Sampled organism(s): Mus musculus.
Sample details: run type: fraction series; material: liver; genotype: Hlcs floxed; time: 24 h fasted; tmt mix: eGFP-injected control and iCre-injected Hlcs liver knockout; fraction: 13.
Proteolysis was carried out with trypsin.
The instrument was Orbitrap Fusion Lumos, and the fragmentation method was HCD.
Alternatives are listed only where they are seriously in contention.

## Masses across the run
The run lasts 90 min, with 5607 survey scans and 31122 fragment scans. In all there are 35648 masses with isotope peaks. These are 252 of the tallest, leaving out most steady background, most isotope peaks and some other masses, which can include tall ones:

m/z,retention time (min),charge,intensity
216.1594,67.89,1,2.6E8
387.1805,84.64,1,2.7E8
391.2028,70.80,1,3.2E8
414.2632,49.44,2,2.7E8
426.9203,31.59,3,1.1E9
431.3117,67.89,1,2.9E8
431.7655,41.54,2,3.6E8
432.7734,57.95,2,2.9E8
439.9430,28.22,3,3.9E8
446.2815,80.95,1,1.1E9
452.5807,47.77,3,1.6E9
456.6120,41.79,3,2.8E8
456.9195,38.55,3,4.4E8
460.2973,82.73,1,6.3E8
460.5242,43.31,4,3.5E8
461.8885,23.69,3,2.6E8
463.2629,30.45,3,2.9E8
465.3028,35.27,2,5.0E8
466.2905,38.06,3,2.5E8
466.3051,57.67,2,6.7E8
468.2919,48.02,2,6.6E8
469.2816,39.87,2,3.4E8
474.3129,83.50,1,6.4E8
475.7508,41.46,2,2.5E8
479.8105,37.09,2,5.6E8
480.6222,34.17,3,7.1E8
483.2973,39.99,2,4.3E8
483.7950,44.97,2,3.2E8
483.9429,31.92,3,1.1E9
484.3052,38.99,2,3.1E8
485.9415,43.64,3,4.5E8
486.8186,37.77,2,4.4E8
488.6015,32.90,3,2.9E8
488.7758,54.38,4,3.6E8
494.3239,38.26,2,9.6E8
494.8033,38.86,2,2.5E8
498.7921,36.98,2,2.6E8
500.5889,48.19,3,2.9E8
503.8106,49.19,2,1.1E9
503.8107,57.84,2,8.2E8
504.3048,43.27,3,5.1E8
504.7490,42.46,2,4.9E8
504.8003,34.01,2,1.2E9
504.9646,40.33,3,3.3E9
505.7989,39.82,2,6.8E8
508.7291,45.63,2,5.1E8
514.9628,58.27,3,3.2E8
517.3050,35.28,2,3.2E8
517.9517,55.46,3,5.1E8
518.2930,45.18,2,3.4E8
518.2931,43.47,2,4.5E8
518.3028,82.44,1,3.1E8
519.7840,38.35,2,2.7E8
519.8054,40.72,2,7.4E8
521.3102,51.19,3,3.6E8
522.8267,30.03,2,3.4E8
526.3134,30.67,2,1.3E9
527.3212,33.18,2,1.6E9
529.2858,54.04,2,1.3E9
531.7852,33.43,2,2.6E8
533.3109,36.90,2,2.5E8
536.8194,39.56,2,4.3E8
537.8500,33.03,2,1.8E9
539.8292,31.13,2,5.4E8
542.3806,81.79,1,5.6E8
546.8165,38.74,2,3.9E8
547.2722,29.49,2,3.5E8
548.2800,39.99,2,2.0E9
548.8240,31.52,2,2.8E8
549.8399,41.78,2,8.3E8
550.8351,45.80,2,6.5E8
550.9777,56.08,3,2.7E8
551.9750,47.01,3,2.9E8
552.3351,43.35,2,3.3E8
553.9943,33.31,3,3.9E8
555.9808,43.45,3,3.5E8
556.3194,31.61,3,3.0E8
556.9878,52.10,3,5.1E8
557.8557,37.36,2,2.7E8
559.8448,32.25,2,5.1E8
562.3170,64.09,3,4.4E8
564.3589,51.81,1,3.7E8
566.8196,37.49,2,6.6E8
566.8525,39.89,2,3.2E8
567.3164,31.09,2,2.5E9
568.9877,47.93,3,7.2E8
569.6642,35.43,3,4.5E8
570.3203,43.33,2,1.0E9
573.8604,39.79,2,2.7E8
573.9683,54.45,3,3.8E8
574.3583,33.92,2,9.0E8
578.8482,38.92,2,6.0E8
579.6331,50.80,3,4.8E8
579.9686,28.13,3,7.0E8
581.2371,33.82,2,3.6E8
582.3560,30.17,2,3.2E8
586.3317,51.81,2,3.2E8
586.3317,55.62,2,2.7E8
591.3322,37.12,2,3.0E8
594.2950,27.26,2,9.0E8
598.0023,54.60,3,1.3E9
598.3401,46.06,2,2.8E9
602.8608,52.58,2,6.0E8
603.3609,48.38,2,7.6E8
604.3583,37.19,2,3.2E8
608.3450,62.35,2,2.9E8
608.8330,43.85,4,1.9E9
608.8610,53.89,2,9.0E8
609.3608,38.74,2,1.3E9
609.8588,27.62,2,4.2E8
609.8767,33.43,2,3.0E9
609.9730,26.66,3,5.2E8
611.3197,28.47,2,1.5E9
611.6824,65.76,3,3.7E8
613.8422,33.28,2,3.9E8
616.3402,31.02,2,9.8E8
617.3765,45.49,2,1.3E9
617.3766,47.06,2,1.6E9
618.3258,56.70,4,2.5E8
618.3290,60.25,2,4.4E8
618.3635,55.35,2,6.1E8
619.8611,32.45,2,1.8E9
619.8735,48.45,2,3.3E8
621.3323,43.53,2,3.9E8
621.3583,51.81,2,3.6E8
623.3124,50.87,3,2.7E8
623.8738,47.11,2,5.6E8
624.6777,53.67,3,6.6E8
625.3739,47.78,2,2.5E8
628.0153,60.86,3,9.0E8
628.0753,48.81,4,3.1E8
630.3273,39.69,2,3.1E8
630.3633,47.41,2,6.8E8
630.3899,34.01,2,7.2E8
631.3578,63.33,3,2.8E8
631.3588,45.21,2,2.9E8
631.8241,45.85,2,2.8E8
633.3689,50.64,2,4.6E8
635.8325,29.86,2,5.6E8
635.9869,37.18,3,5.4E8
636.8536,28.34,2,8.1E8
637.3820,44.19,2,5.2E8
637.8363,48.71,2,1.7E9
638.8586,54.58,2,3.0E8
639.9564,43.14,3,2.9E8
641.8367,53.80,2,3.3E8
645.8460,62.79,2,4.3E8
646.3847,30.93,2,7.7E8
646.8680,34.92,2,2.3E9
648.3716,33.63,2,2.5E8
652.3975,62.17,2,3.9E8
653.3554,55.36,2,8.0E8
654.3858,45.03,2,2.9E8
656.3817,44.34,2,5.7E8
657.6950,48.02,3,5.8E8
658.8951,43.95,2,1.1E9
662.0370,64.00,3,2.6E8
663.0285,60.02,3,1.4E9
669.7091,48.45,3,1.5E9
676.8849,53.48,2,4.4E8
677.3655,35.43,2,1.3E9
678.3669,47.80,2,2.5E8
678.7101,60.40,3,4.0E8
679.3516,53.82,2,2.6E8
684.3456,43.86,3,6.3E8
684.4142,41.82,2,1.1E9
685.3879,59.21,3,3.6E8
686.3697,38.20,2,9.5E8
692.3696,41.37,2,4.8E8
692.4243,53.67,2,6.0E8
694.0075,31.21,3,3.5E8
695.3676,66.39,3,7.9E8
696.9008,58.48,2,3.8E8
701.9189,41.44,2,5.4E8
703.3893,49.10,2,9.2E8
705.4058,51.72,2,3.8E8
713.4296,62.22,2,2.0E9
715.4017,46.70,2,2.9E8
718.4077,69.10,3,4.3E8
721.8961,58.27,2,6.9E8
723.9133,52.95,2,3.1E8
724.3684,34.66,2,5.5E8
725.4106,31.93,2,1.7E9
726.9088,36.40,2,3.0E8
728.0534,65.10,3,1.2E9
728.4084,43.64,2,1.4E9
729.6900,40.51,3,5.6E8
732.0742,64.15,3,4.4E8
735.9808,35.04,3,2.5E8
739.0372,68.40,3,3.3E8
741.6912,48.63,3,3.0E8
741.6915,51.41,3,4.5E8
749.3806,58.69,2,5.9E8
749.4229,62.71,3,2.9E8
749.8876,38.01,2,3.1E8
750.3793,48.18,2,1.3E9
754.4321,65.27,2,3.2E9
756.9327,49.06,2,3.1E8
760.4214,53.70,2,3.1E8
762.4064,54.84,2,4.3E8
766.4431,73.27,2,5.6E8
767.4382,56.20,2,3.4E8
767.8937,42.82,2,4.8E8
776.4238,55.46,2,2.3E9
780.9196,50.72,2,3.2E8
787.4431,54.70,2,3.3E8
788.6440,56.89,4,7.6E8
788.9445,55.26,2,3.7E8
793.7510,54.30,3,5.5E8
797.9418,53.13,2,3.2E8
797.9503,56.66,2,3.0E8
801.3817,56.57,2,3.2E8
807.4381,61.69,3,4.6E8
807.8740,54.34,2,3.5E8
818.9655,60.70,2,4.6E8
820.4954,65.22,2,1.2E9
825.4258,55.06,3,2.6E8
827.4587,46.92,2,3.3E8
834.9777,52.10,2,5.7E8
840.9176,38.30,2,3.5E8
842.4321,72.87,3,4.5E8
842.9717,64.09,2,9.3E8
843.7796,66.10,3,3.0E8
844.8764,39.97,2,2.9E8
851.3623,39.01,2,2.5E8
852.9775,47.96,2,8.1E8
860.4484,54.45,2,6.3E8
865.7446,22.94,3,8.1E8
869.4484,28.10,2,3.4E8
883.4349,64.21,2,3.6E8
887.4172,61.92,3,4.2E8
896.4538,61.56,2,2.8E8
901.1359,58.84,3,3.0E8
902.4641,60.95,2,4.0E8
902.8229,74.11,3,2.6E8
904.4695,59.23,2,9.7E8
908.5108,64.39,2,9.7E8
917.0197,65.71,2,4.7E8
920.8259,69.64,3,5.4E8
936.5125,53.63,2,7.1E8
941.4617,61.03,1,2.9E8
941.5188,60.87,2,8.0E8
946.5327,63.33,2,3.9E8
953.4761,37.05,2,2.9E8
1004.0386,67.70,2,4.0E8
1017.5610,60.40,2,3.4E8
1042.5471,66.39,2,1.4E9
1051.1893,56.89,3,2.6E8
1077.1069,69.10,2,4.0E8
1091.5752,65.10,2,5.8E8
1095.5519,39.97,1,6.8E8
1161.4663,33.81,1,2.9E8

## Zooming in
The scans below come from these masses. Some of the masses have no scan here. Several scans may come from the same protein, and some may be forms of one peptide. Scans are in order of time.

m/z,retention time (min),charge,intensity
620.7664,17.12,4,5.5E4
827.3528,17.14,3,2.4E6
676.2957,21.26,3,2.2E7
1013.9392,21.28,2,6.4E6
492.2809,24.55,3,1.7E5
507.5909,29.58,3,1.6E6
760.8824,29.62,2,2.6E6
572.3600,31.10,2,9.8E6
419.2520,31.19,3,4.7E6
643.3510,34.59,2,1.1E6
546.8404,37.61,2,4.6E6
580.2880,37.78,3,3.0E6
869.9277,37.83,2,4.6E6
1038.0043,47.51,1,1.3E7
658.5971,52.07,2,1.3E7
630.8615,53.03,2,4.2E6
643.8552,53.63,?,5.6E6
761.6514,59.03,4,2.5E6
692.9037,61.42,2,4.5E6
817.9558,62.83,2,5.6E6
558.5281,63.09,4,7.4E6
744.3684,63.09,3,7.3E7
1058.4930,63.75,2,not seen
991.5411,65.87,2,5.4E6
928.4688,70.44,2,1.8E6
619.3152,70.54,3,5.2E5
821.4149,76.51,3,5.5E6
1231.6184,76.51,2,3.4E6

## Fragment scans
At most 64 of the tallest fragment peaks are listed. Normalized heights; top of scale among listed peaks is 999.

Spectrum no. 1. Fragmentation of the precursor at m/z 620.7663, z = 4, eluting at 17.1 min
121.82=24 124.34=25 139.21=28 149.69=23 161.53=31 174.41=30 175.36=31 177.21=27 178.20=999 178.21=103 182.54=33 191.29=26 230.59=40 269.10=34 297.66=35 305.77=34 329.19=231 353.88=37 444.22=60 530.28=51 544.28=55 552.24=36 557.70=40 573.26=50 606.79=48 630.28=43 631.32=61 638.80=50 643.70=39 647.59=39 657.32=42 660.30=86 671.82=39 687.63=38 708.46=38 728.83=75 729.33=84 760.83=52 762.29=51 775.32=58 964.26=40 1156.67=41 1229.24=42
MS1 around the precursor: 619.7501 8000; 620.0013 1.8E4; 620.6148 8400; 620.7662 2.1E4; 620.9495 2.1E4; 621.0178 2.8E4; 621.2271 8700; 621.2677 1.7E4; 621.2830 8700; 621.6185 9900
Peptide: [TMT6plex]-GENM[Oxidation]EDRAQEDGQDSEDGPR
Match confidence: 0.90
Peak annotations: y3 329.19, y4 444.22, y5 573.26, y6 660.30, y7 775.32, b3 530.28, b9^2 638.80, b11^2 760.83, b9-NH3^2 630.28

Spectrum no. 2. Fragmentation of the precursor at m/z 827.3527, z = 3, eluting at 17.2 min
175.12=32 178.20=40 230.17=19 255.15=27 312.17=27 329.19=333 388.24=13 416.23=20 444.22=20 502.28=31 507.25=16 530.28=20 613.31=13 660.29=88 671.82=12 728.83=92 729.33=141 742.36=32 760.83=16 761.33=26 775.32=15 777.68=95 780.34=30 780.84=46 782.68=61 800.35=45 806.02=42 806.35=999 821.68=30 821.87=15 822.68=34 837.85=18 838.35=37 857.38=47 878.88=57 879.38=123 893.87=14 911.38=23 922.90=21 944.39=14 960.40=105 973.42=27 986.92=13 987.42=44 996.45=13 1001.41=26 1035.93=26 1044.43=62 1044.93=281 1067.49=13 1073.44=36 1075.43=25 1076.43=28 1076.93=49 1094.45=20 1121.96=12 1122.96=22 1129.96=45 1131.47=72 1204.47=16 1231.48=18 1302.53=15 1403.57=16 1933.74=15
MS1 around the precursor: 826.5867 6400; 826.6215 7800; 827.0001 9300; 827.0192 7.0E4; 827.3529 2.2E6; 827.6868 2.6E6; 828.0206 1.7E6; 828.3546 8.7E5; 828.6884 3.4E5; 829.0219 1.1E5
The same neutral mass as scan 1, in a different charge state and at about the same time. Recurring here: that scan's b3, b11^2, y3, y4, y6 and y7.
Peptide: [TMT6plex]-GENM[Oxidation]EDRAQEDGQDSEDGPR
Match confidence: 0.99
Peak annotations: y1 175.12, y3 329.19, y4 444.22, y6 660.29, y7 775.32, y9 960.40, y10 1075.43, y11 1204.47, y13 1403.57, y14^2 780.34, y15^2 837.85, b2 416.23, b3 530.28, b5 806.35, b11^2 760.83, b17^2 1076.43, y2-NH3 255.15, y3-NH3 312.17, y17-NH3 1933.74, b4-CH4SO 613.31, b5-CH4SO 742.36, b6-CH4SO 857.38, a2 388.24, a3 502.28, precursor-CH4SO^3 806.02, precursor-NH3^3 821.68, cleaved tag 230.17, b11^2 13C 761.33, y14^2 13C 780.84, b17^2 13C 1076.93

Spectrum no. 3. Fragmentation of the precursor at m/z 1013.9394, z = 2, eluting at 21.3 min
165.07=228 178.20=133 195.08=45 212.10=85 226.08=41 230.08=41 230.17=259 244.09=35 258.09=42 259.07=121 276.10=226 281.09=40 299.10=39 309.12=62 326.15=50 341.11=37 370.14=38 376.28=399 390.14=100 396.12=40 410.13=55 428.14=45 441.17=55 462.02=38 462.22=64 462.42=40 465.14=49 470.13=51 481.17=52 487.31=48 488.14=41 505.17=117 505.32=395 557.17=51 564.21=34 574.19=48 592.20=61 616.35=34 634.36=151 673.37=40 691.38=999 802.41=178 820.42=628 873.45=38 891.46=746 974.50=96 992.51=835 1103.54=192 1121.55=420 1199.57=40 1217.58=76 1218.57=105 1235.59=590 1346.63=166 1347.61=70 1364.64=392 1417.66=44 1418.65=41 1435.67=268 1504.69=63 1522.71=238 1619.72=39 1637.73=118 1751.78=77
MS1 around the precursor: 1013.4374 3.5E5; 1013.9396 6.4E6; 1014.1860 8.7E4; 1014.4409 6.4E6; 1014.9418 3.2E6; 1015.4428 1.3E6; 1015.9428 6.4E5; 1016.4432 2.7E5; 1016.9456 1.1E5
Peptide: M[Oxidation]QNDSAENETAEGEEK[TMT6plex]
Match confidence: 0.99
Peak annotations: y1 376.28, y2 505.32, y3 634.36, y4 691.38, y5 820.42, y6 891.46, y7 992.51, y8 1121.55, y9 1235.59, y10 1364.64, y11 1435.67, y12 1522.71, y13 1637.73, y14 1751.78, b2 276.10, b3 390.14, b4 505.17, b5 592.20, y2-H2O 487.31, y3-H2O 616.35, y4-H2O 673.37, y5-H2O 802.41, y6-H2O 873.45, y7-H2O 974.50, y8-H2O 1103.54, y9-H2O 1217.58, y9-NH3 1218.57, y10-H2O 1346.63, y10-NH3 1347.61, y11-H2O 1417.66, y11-NH3 1418.65, y12-H2O 1504.69, y13-H2O 1619.72, b2-CH4SO 212.10, b2-H2O 258.09, b2-NH3 259.07, b3-CH4SO 326.15, b4-CH4SO 441.17, b4-NH3 488.14, b5-H2O 574.19, a5 564.21, EN-H2O internal 226.08, ND internal 230.08, EN internal 244.09, cleaved tag 230.17

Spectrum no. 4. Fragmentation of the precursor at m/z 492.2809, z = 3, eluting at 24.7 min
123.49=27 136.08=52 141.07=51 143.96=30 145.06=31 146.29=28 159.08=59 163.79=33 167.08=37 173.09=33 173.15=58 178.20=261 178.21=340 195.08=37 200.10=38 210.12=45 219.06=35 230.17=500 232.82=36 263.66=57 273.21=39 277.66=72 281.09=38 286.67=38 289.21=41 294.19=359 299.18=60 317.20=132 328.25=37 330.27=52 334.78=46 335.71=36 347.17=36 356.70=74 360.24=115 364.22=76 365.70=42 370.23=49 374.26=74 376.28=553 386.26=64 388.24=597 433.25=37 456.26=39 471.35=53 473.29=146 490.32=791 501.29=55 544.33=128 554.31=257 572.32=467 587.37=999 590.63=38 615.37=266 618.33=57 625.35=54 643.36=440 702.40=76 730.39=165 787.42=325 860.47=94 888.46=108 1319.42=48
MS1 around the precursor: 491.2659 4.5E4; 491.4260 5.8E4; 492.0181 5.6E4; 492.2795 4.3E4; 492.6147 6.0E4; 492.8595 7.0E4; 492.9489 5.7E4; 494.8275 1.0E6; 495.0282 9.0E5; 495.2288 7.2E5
Peptide: [TMT6plex]-SAPSASGTPNK[TMT6plex]
Match confidence: 0.99
Peak annotations: y1 376.28, y2 490.32, y3 587.37, y3^2 294.19, b1 317.20, b2 388.24, b4 572.32, b5 643.36, b6 730.39, b7 787.42, b8 888.46, y2-NH3 473.29, y4-H2O^2 335.71, y5-H2O^2 364.22, b2-H2O 370.23, b4-H2O 554.31, b5-H2O 625.35, a1 289.21, a2 360.24, a4 544.33, a5 615.37, a6 702.40, a8 860.47, SA-H2O internal 141.07, SG internal 145.06, SA internal 159.08, cleaved tag 230.17

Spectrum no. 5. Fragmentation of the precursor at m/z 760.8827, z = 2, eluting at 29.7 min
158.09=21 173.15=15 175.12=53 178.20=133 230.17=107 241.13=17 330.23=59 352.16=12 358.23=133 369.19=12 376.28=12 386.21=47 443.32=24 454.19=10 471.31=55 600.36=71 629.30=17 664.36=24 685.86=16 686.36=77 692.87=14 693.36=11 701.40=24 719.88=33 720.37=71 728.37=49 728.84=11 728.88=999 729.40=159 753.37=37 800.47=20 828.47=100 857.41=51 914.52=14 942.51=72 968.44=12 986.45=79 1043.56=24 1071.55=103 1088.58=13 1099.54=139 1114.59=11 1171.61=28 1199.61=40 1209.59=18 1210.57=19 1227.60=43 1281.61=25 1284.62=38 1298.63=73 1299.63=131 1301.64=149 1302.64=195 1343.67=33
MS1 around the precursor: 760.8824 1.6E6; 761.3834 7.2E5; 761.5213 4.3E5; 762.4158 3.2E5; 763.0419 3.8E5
Peptide: [TMT6plex]-QIEEVNEQM[Oxidation]R
Match confidence: 0.99
Peak annotations: y1 175.12, b1 358.23, b2 471.31, b3 600.36, b4 729.40, b5 828.47, b6 942.51, b7 1071.55, b8 1199.61, y1-NH3 158.09, y3-CH4SO 386.21, y5-CH4SO 629.30, y6-CH4SO 728.37, y7-CH4SO 857.41, y8-CH4SO 986.45, y9-CH4SO 1099.54, a1 330.23, a2 443.32, a4 701.40, a5 800.47, a6 914.52, a7 1043.56, a8 1171.61, precursor-CH4SO^2 728.88, cleaved tag 230.17

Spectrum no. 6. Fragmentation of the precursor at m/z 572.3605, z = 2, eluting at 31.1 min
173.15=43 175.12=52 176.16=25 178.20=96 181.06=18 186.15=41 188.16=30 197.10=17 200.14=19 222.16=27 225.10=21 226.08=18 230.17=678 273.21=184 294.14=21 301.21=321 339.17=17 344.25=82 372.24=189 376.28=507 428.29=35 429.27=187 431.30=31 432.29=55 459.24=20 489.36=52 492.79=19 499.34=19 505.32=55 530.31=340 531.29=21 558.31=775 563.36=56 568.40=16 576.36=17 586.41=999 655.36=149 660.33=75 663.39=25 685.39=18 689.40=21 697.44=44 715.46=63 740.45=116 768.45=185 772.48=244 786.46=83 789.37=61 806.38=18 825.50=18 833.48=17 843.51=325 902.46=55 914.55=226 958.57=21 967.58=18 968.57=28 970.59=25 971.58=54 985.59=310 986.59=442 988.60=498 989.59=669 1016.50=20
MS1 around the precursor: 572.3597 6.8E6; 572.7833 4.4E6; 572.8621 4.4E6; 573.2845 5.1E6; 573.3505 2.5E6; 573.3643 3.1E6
Peptide: [TMT6plex]-AAGEPIK[TMT6plex]
Match confidence: 0.99
Peak annotations: y1 376.28, y2 489.36, y3 586.41, y4 715.46, y5 772.48, y6 843.51, b1 301.21, b2 372.24, b3 429.27, b4 558.31, b5 655.36, b6 768.45, y3-H2O 568.40, y4-H2O 697.44, y6-H2O 825.50, a1 273.21, a2 344.25, a4 530.31, a6 740.45, precursor-H2O^2 563.36, cleaved tag 230.17

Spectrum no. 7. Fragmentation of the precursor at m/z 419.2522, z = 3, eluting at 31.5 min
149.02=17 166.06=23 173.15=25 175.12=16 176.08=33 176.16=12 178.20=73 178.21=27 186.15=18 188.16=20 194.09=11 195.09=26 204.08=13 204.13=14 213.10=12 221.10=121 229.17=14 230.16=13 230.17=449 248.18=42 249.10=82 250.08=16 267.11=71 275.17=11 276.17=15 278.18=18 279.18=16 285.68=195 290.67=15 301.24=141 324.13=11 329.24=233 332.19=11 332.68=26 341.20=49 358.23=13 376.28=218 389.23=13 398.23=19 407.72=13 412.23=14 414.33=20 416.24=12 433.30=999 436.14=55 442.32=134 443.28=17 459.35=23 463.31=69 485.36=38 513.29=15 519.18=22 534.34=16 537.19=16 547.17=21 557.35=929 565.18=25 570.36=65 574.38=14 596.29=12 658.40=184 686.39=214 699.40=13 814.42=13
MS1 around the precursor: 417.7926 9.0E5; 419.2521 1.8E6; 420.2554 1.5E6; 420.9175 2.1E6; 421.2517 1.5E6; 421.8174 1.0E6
Peptide: [TMT6plex]-VLDEHGK[TMT6plex]
Match confidence: 0.99
Peak annotations: y1 376.28, y2 433.30, y3 570.36, y3^2 285.68, y4 699.40, y5 814.42, y5^2 407.72, b1 329.24, b2 442.32, b3 557.35, b4 686.39, b5^2 412.23, y4-H2O^2 341.20, a1 301.24, a2 414.33, a4 658.40, HG internal 195.09, EH-H2O internal 249.10, EH internal 267.11, EHG internal 324.13, cleaved tag 230.17

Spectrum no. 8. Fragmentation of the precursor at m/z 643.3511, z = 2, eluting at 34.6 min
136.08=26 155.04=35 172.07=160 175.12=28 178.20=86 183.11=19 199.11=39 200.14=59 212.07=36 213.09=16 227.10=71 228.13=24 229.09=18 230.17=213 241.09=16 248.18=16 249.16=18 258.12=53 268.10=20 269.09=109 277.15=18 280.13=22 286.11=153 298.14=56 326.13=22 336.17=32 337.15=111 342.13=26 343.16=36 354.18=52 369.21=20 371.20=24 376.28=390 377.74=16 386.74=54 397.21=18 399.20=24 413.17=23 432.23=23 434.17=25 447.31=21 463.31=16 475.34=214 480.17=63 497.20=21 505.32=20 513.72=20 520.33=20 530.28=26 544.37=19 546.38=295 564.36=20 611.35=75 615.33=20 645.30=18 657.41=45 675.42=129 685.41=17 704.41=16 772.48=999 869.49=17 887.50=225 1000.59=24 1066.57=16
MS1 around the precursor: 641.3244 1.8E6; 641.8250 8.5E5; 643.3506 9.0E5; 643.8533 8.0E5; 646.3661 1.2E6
Peptide: GNNIDPEAVK[TMT6plex]
Match confidence: 0.99
Peak annotations: y1 376.28, y2 475.34, y3 546.38, y4 675.42, y5 772.48, y5^2 386.74, y6 887.50, y7 1000.59, b2 172.07, b3 286.11, b4 399.20, y4-H2O 657.41, y5-H2O^2 377.74, y6-H2O 869.49, b2-NH3 155.04, b3-H2O 268.10, b3-NH3 269.09, b5-NH3 497.20, a3 258.12, a4 371.20, PE-CO internal 199.11, NI-CO internal 200.14, DP internal 213.09, PE internal 227.10, NI internal 228.13, NN internal 229.09, PEA-H2O internal 280.13, PEA internal 298.14, DPE internal 342.13, NID internal 343.16, PEAV internal 397.21, DPEA internal 413.17, cleaved tag 230.17

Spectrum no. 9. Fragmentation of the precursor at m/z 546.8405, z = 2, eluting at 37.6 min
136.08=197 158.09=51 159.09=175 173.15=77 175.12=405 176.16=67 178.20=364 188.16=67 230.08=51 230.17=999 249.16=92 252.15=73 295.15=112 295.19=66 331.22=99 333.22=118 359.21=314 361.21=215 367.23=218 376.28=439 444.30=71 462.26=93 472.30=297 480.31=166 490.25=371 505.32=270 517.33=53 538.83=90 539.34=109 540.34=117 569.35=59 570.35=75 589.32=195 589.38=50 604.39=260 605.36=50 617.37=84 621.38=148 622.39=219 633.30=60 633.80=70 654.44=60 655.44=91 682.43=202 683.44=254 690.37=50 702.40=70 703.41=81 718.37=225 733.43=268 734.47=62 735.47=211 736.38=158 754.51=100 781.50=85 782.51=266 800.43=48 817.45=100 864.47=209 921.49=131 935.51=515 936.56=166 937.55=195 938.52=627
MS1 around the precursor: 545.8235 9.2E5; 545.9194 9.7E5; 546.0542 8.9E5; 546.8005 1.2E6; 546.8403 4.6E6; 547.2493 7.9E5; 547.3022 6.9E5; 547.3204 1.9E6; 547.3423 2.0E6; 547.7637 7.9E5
Peptide: [TMT6plex]-ELPIVHR
Match confidence: 0.90
Competing matches: [TMT6plex]-EIPIVHR - 0.10
The I/L forms fit the peaks equally well.
Peak annotations for the first candidate: y1 175.12, y5 621.38, y6 734.47, b1 359.21, b2 472.30, b3 569.35, b4 682.43, b5 781.50, y1-NH3 158.09, y2-NH3 295.15, a1 331.22, a2 444.30, a4 654.44, cleaved tag 230.17

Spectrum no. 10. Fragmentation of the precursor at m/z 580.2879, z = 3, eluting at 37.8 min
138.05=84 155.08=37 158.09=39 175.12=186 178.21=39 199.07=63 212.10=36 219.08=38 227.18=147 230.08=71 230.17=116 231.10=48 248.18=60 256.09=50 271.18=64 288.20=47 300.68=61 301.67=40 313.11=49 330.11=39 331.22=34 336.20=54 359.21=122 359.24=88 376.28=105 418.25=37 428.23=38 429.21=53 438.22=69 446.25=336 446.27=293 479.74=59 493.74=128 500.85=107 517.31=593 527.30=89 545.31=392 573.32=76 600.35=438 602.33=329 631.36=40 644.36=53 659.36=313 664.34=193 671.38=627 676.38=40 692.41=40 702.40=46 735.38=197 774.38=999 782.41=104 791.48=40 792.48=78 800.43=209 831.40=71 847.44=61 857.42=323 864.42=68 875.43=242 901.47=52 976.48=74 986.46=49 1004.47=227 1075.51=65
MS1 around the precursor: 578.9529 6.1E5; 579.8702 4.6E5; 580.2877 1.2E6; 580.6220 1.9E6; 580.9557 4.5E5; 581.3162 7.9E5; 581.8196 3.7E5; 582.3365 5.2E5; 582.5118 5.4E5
Peptide: [TMT6plex]-ESVGGDTEAM[Oxidation]ASALR
Match confidence: 0.99
Peak annotations: y1 175.12, y2 288.20, y3 359.24, y4 446.27, y5 517.31, y6 664.34, y7 735.38, y8 864.42, b1 359.21, b2 446.25, b3 545.31, b4 602.33, b5 659.36, b6 774.38, b7 875.43, b8 1004.47, b9 1075.51, y1-NH3 158.09, y2-NH3 271.18, y6-CH4SO 600.35, y7-CH4SO 671.38, y8-CH4SO 800.43, y9-CH4SO 901.47, b2-H2O 428.23, b3-H2O 527.30, b7-H2O 857.42, b8-H2O 986.46, a1 331.22, a2 418.25, a5 631.36, a7 847.44, a8 976.48, AM[Oxidation] internal 219.08, GGD internal 230.08, TE internal 231.10, cleaved tag 230.17

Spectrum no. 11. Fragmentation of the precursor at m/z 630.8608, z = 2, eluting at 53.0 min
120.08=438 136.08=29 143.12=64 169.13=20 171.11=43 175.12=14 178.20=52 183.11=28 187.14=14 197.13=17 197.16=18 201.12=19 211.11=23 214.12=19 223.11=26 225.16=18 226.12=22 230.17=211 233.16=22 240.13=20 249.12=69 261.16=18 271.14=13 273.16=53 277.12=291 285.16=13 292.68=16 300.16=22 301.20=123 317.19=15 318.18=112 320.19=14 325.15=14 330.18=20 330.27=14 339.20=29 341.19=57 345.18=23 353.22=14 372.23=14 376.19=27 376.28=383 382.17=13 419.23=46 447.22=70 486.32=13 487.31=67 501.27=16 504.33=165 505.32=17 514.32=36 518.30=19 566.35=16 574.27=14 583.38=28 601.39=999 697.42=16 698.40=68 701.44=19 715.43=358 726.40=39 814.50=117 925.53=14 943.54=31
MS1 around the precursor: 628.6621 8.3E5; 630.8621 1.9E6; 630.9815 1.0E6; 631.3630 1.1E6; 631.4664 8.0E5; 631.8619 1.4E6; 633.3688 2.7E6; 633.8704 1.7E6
Peptide: GLFEVNPQK[TMT6plex]
Match confidence: 0.99
Peak annotations: y1 376.28, y2 504.33, y3 601.39, y4 715.43, y5 814.50, y6 943.54, b2 171.11, b3 318.18, b4 447.22, y2-H2O 486.32, y2-NH3 487.31, y3-H2O 583.38, y4-H2O 697.42, y4-NH3 698.40, y6-H2O 925.53, a2 143.12, a4 419.23, VN internal 214.12, PQ internal 226.12, LF-CO internal 233.16, FE-CO internal 249.12, LF internal 261.16, FE internal 277.12, FEV internal 376.19, Imm-F 120.08, cleaved tag 230.17

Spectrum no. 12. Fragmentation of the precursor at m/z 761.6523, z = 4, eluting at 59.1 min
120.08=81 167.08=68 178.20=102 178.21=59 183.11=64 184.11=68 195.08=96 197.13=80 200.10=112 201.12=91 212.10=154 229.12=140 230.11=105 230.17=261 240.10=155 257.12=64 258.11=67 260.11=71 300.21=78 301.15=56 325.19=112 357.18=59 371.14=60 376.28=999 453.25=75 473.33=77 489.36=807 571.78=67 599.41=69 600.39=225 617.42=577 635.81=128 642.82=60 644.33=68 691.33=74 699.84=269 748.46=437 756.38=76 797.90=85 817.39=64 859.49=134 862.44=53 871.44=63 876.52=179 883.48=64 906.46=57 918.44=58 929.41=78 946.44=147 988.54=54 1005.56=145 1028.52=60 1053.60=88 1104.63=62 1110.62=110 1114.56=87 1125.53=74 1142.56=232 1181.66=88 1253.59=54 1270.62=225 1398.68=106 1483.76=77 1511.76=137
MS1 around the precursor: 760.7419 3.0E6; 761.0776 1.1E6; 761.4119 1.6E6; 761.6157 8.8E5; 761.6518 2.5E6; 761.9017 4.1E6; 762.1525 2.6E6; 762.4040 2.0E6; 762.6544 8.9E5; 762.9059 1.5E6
Peptide: NPSTNFREPVQQLTQAQVEQMQLK[TMT6plex]
Match confidence: 0.99
Peak annotations: y1 376.28, y2 489.36, y3 617.42, y4 748.46, y5 876.52, y6 1005.56, y7 1104.63, b2 212.10, b7 817.39, b8 946.44, b10 1142.56, b10^2 571.78, b11 1270.62, b11^2 635.81, b12 1398.68, b12^2 699.84, b13 1511.76, b13^2 756.38, b16^2 906.46, y3-H2O 599.41, y3-NH3 600.39, y5-NH3 859.49, y6-NH3 988.54, b2-NH3 195.08, b8-NH3 929.41, b10-NH3 1125.53, b11-NH3 1253.59, b12-NH3^2 691.33, b14-H2O^2 797.90, a2 184.11, a8 918.44, a10 1114.56, a13 1483.76, PV internal 197.13, QA internal 200.10, VE-CO internal 201.12, VE internal 229.12, TQ internal 230.11, EQ-H2O internal 240.10, QQ internal 257.12, EQ internal 258.11, QM internal 260.11, TQA internal 301.15, PVQ internal 325.19, QVE internal 357.18, PVQQ internal 453.25, Imm-F 120.08, cleaved tag 230.17

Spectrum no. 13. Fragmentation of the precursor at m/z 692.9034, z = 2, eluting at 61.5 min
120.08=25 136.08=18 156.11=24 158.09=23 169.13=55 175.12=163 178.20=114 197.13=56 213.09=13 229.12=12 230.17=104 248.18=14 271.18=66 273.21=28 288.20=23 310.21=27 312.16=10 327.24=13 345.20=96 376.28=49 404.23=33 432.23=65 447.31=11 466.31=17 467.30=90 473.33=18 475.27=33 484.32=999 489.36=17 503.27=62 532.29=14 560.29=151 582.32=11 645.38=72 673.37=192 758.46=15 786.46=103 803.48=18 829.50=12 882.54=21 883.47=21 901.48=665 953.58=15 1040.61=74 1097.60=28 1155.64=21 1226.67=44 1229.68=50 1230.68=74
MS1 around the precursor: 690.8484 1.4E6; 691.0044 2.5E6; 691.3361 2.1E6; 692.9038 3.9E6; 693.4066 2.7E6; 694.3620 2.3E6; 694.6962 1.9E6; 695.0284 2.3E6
Peptide: [TMT6plex]-DSAGLLDPVLR
Match confidence: 0.99
Peak annotations: y1 175.12, y2 288.20, y4 484.32, y8 882.54, y9 953.58, y10 1040.61, b1 345.20, b2 432.23, b3 503.27, b4 560.29, b5 673.37, b6 786.46, b7 901.48, b9 1097.60, y1-NH3 158.09, y2-NH3 271.18, y4-H2O 466.31, y4-NH3 467.30, y5-NH3 582.32, b7-H2O 883.47, a2 404.23, a3 475.27, a4 532.29, a5 645.38, a6 758.46, PV-CO internal 169.13, PV internal 197.13, DP internal 213.09, LD internal 229.12, PVL internal 310.21, DPV internal 312.16, cleaved tag 230.17

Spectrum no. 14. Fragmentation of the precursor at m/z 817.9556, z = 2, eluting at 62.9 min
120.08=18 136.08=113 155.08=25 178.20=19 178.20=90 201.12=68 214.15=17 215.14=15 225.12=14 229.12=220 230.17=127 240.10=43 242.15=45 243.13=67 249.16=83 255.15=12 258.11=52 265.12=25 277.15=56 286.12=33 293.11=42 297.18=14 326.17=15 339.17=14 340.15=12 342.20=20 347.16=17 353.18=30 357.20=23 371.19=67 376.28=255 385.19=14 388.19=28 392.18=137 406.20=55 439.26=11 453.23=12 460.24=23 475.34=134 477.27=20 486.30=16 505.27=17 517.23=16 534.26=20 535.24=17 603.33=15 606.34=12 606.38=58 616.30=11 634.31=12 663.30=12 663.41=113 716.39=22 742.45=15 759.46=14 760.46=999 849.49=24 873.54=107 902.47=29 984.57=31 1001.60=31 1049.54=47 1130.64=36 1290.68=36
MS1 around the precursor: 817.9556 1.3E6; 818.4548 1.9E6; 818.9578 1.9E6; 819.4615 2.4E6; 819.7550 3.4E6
Peptide: VEYLEQLPGMVK[TMT6plex]
Match confidence: 0.99
Peak annotations: y1 376.28, y2 475.34, y3 606.38, y4 663.41, y5 760.46, y6 873.54, y7 1001.60, y8 1130.64, b2 229.12, b3 392.18, b4 505.27, b5 634.31, y7-NH3 984.57, b5-H2O 616.30, a2 201.12, a4 477.27, PG internal 155.08, QL-CO internal 214.15, LE-CO internal 215.14, LE-H2O internal 225.12, EQ-H2O internal 240.10, QL internal 242.15, LE internal 243.13, YL-CO internal 249.16, EQ internal 258.11, EY-CO internal 265.12, YL internal 277.15, PGM internal 286.12, EY internal 293.11, LEQ-H2O internal 353.18, LEQ internal 371.19, PGMV internal 385.19, EYL-H2O internal 388.19, EYL internal 406.20, YLEQ internal 534.26, EYLE internal 535.24, Imm-Y 136.08, cleaved tag 230.17

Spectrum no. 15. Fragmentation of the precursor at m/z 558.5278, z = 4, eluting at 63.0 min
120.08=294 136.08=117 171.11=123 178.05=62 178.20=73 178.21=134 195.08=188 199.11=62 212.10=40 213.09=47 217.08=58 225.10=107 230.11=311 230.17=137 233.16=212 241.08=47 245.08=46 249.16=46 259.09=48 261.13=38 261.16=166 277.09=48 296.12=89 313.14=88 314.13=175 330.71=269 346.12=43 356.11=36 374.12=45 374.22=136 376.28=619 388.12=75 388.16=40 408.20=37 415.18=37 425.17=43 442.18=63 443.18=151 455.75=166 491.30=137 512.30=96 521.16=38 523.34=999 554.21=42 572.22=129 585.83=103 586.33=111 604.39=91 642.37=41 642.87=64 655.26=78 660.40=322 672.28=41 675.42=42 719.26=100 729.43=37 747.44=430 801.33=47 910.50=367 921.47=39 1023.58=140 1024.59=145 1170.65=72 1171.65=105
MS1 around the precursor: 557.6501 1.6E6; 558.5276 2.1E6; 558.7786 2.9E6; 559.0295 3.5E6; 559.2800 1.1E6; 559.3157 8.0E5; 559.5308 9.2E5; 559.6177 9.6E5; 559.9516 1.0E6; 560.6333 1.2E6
Peptide: TQPTDEEM[Oxidation]LFIYSHFK[TMT6plex]
Match confidence: 0.99
Peak annotations: y1 376.28, y2 523.34, y3 660.40, y3^2 330.71, y4 747.44, y4^2 374.22, y5 910.50, y5^2 455.75, y6 1023.58, y6^2 512.30, y7 1170.65, y7^2 585.83, y8^2 642.37, b2 230.11, b6 672.28, b7 801.33, y4-H2O 729.43, b2-H2O 212.10, b2-NH3 213.09, b6-NH3 655.26, PT-CO internal 171.11, PT internal 199.11, TD internal 217.08, SH internal 225.10, LF-CO internal 233.16, EE-H2O internal 241.08, DE internal 245.08, EE internal 259.09, M[Oxidation]L internal 261.13, LF internal 261.16, EM[Oxidation] internal 277.09, PTD-H2O internal 296.12, PTD internal 314.13, TDE internal 346.12, DEE-H2O internal 356.11, DEE internal 374.12, YSH internal 388.16, M[Oxidation]LF internal 408.20, PTDE internal 443.18, DEEM[Oxidation] internal 521.16, PTDEE internal 572.22, PTDEEM[Oxidation] internal 719.26, Imm-F 120.08, Imm-Y 136.08, cleaved tag 230.17, y7^2 13C 586.33, y8^2 13C 642.87, y6 13C 1024.59

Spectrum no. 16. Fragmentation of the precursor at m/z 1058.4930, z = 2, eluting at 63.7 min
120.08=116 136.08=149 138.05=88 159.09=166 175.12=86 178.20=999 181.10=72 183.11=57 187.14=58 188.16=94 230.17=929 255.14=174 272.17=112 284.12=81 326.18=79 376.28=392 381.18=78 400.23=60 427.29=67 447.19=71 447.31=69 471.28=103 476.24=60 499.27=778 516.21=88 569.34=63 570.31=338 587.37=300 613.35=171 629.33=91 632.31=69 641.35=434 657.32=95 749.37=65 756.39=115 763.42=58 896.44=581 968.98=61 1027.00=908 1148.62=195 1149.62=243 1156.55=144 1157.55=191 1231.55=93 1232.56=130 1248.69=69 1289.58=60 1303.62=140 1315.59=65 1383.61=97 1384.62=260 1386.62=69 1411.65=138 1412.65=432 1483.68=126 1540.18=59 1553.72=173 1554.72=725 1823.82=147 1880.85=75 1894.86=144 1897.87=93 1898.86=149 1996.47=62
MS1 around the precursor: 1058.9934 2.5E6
Peptide: [TMT6plex]-PGDAAPM[Oxidation]GYDFWYQPR
Match confidence: 0.98
Peak annotations: y1 175.12, y2 272.17, y3 400.23, y5 749.37, y6 896.44, y9 1231.55, b3 499.27, b4 570.31, b5 641.35, y2-NH3 255.14, y11-CH4SO 1411.65, y13-CH4SO 1553.72, b10-CH4SO 1156.55, b11-CH4SO 1303.62, a3 471.28, a5 613.35, Imm-F 120.08, Imm-Y 136.08, Imm-W 159.09, cleaved tag 230.17, b10-CH4SO 13C 1157.55, y9 13C 1232.56

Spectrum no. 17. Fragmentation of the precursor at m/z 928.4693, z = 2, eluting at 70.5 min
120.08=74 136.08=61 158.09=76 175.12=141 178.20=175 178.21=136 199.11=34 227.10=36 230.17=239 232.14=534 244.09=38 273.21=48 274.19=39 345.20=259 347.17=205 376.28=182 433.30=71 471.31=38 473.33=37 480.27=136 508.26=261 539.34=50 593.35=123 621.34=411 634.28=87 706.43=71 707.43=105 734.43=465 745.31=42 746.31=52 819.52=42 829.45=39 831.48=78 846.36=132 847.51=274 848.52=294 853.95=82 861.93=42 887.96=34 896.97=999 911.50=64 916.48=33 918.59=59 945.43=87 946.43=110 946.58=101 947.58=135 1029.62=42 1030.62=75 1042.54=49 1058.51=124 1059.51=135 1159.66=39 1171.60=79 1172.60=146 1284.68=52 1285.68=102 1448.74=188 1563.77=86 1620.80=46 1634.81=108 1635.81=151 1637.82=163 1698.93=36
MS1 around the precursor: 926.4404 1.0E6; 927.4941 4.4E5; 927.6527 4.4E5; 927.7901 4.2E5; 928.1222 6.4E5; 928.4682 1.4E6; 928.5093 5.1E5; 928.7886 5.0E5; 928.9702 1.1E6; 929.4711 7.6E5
Peptide: [TMT6plex]-DYLLLVM[Oxidation]EATDDGR
Match confidence: 0.99
Peak annotations: y1 175.12, y2 232.14, y3 347.17, y6 634.28, b1 345.20, b2 508.26, b3 621.34, b4 734.43, b5 847.51, b6 946.58, y1-NH3 158.09, y7-H2O 745.31, y8-CH4SO 846.36, y9-CH4SO 945.43, y10-CH4SO 1058.51, y11-CH4SO 1171.60, y12-CH4SO 1284.68, b7-CH4SO 1029.62, a2 480.27, a3 593.35, a4 706.43, a5 819.52, a6 918.59, Imm-Y 136.08, cleaved tag 230.17, b5 13C 848.52, y10-CH4SO 13C 1059.51

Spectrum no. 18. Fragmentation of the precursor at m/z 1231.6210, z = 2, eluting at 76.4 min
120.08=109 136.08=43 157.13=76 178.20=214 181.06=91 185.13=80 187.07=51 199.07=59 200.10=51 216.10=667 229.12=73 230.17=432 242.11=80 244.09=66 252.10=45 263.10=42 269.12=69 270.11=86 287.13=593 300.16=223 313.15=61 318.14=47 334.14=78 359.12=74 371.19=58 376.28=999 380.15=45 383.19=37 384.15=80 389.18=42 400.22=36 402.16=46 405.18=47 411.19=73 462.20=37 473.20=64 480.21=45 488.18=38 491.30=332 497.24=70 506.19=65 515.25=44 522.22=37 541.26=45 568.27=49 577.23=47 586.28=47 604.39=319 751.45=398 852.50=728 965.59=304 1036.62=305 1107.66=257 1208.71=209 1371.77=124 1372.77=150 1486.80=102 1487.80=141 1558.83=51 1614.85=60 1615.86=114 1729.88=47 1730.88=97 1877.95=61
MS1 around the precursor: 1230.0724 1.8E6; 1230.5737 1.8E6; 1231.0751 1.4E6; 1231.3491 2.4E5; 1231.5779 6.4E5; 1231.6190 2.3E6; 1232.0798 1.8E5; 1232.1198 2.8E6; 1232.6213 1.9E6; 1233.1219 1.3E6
Peptide: SQALDAFDGADYTAAITFLDK[TMT6plex]
Match confidence: 0.99
Peak annotations: y1 376.28, y2 491.30, y3 604.39, y4 751.45, y5 852.50, y6 965.59, y7 1036.62, y8 1107.66, y9 1208.71, y10 1371.77, y11 1486.80, y13 1614.85, y14 1729.88, b2 216.10, b3 287.13, b4 400.22, b5 515.25, b6 586.28, b2-NH3 199.07, b3-H2O 269.12, b3-NH3 270.11, b4-NH3 383.19, b5-H2O 497.24, b6-H2O 568.27, AL-CO internal 157.13, AL internal 185.13, DA internal 187.07, QA internal 200.10, LD internal 229.12, DGA internal 244.09, FD internal 263.10, ALD internal 300.16, DAF internal 334.14, DGAD internal 359.12, ALDA internal 371.19, DYT internal 380.15, Imm-F 120.08, Imm-Y 136.08, cleaved tag 230.17, y10 13C 1372.77, y11 13C 1487.80, y13 13C 1615.86

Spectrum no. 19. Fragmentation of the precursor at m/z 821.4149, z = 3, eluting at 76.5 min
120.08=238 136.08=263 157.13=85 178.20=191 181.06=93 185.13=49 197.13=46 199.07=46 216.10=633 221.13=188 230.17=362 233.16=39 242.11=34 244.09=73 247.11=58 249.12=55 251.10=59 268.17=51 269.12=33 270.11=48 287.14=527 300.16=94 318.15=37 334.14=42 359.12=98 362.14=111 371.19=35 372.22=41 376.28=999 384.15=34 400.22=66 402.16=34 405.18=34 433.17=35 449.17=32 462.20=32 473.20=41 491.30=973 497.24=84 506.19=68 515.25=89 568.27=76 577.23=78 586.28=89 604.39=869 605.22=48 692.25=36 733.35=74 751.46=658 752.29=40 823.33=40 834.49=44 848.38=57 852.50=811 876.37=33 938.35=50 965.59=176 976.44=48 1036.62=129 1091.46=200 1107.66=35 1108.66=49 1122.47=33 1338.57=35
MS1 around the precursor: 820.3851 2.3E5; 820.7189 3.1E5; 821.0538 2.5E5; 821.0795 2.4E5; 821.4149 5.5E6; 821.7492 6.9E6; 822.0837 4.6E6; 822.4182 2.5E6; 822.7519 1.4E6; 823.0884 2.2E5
The same neutral mass as scan 18, in a different charge state and at about the same time. Recurring here: scan 18's y1, y2, y3, y4, y5, y6, y7 and y8.
Peptide: SQALDAFDGADYTAAITFLDK[TMT6plex]
Match confidence: 0.99
Peak annotations: y1 376.28, y2 491.30, y3 604.39, y4 751.46, y5 852.50, y6 965.59, y7 1036.62, y8 1107.66, b2 216.10, b3 287.14, b4 400.22, b5 515.25, b6 586.28, b7 733.35, b8 848.38, b10 976.44, b11 1091.46, y5-H2O 834.49, b2-NH3 199.07, b3-H2O 269.12, b3-NH3 270.11, b5-H2O 497.24, b6-H2O 568.27, a4 372.22, AL-CO internal 157.13, AL internal 185.13, TF-CO internal 221.13, DGA internal 244.09, TF internal 249.12, ALD internal 300.16, DAF internal 334.14, DGAD internal 359.12, ALDA internal 371.19, DAFD internal 449.17, Imm-F 120.08, Imm-Y 136.08, cleaved tag 230.17

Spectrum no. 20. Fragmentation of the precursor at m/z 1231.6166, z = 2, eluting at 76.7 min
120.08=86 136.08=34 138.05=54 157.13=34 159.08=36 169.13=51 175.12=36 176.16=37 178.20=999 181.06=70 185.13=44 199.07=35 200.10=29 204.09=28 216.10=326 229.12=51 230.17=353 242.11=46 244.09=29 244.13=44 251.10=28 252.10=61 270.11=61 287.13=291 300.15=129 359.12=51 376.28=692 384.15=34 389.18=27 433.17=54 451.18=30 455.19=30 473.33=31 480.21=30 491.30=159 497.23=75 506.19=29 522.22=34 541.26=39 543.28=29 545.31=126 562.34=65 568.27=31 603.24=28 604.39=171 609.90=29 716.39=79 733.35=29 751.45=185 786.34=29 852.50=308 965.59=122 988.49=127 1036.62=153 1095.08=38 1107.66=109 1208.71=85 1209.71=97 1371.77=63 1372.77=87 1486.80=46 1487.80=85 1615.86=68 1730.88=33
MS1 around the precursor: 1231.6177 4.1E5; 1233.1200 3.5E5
The same neutral mass as scan 19, at another charge and at about the same time. Recurring here: scan 19's y1, y2, y3, y4, y5, y6, y7 and y8.
Peptide: SQALDAFDGADYTAAITFLDK[TMT6plex]
Match confidence: 0.99
Peak annotations: y1 376.28, y2 491.30, y3 604.39, y4 751.45, y5 852.50, y6 965.59, y7 1036.62, y8 1107.66, y9 1208.71, y10 1371.77, y11 1486.80, b2 216.10, b3 287.13, b7 733.35, b2-NH3 199.07, b3-NH3 270.11, b5-H2O 497.23, b6-H2O 568.27, AL-CO internal 157.13, AL internal 185.13, QA internal 200.10, LD internal 229.12, DGA internal 244.09, TAA internal 244.13, ALD internal 300.15, DGAD internal 359.12, ADYT internal 451.18, Imm-F 120.08, Imm-Y 136.08, cleaved tag 230.17, y9 13C 1209.71, y10 13C 1372.77

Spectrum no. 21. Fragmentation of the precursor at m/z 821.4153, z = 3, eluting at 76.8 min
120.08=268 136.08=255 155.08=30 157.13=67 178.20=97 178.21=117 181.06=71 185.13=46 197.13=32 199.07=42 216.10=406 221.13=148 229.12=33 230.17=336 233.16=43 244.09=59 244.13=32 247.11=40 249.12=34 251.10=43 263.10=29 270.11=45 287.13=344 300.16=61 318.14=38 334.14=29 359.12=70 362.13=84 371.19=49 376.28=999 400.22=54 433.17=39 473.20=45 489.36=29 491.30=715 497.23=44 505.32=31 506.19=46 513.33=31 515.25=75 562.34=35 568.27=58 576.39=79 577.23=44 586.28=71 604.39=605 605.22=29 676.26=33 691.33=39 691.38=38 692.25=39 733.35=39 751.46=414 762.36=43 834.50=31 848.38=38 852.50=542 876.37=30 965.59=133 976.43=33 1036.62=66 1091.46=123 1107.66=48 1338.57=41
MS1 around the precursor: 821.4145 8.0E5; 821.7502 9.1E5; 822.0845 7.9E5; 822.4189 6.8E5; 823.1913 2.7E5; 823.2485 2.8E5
Same precursor as scan 19 and at about the same time. The peaks in common include that scan's y1, y2, y3, y4, y5, y6, y7 and y8.
Peptide: SQALDAFDGADYTAAITFLDK[TMT6plex]
Match confidence: 0.99
Peak annotations: y1 376.28, y2 491.30, y3 604.39, y4 751.46, y5 852.50, y6 965.59, y7 1036.62, y8 1107.66, b2 216.10, b3 287.13, b4 400.22, b5 515.25, b6 586.28, b7 733.35, b8 848.38, b10 976.43, b11 1091.46, y5-H2O 834.50, b2-NH3 199.07, b3-NH3 270.11, b5-H2O 497.23, b6-H2O 568.27, AL-CO internal 157.13, AL internal 185.13, TF-CO internal 221.13, LD internal 229.12, DGA internal 244.09, TAA internal 244.13, TF internal 249.12, FD internal 263.10, ALD internal 300.16, DAF internal 334.14, DGAD internal 359.12, ALDA internal 371.19, Imm-F 120.08, Imm-Y 136.08, cleaved tag 230.17

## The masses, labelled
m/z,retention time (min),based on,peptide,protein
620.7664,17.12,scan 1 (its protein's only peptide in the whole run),[TMT6plex]-GENM[Oxidation]EDRAQEDGQDSEDGPR,Hdgfl2 (rests on one peptide)
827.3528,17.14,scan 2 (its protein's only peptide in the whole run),[TMT6plex]-GENM[Oxidation]EDRAQEDGQDSEDGPR,Hdgfl2 (rests on one peptide)
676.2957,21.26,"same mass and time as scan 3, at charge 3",M[Oxidation]QNDSAENETAEGEEK[TMT6plex],Cald1
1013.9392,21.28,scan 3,M[Oxidation]QNDSAENETAEGEEK[TMT6plex],Cald1
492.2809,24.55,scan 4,[TMT6plex]-SAPSASGTPNK[TMT6plex],Cald1
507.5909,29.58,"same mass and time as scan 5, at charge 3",[TMT6plex]-QIEEVNEQM[Oxidation]R,Dnajc2
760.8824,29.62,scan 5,[TMT6plex]-QIEEVNEQM[Oxidation]R,Dnajc2
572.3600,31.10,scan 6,[TMT6plex]-AAGEPIK[TMT6plex],Dnajc2
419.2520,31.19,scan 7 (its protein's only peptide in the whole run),[TMT6plex]-VLDEHGK[TMT6plex],Serinc5 (rests on one peptide)
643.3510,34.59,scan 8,GNNIDPEAVK[TMT6plex],Met
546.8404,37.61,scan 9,[TMT6plex]-ELPIVHR,-
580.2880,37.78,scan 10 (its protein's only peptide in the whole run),[TMT6plex]-ESVGGDTEAM[Oxidation]ASALR,Mpi (rests on one peptide)
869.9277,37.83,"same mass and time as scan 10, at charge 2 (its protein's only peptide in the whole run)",[TMT6plex]-ESVGGDTEAM[Oxidation]ASALR,Mpi (rests on one peptide)
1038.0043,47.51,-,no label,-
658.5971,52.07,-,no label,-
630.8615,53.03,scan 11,GLFEVNPQK[TMT6plex],Apmap
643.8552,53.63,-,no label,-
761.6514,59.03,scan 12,NPSTNFREPVQQLTQAQVEQMQLK[TMT6plex],Srm
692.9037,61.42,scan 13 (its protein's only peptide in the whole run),[TMT6plex]-DSAGLLDPVLR,Mrpl4 (rests on one peptide)
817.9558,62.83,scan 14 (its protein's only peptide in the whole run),VEYLEQLPGMVK[TMT6plex],Gstm4 (rests on one peptide)
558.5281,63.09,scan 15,TQPTDEEM[Oxidation]LFIYSHFK[TMT6plex],Dbi
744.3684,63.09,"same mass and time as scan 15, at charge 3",TQPTDEEM[Oxidation]LFIYSHFK[TMT6plex],Dbi
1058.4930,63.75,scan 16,[TMT6plex]-PGDAAPM[Oxidation]GYDFWYQPR,Selenbp1
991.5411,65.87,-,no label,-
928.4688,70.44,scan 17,[TMT6plex]-DYLLLVM[Oxidation]EATDDGR,Apmap
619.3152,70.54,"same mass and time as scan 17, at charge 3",[TMT6plex]-DYLLLVM[Oxidation]EATDDGR,Apmap
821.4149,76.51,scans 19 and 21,SQALDAFDGADYTAAITFLDK[TMT6plex],Dnajc3
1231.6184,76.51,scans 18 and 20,SQALDAFDGADYTAAITFLDK[TMT6plex],Dnajc3

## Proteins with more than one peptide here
- Scans 3 and 4: 2 peptides of Caldesmon 1 (Cald1, E9QA15). These scans cover residues 137-152 and 698-708 of its 768 residues.
- Scans 5 and 6: 2 peptides of DnaJ homolog subfamily C member 2 (Dnajc2, P54103). These scans cover residues 125-131 and 414-423 of its 621 residues.
- Scans 11 and 17: 2 peptides of Adipocyte plasma membrane-associated protein (Apmap, Q9D7N9). These scans cover residues 170-178 and 224-237 of its 415 residues.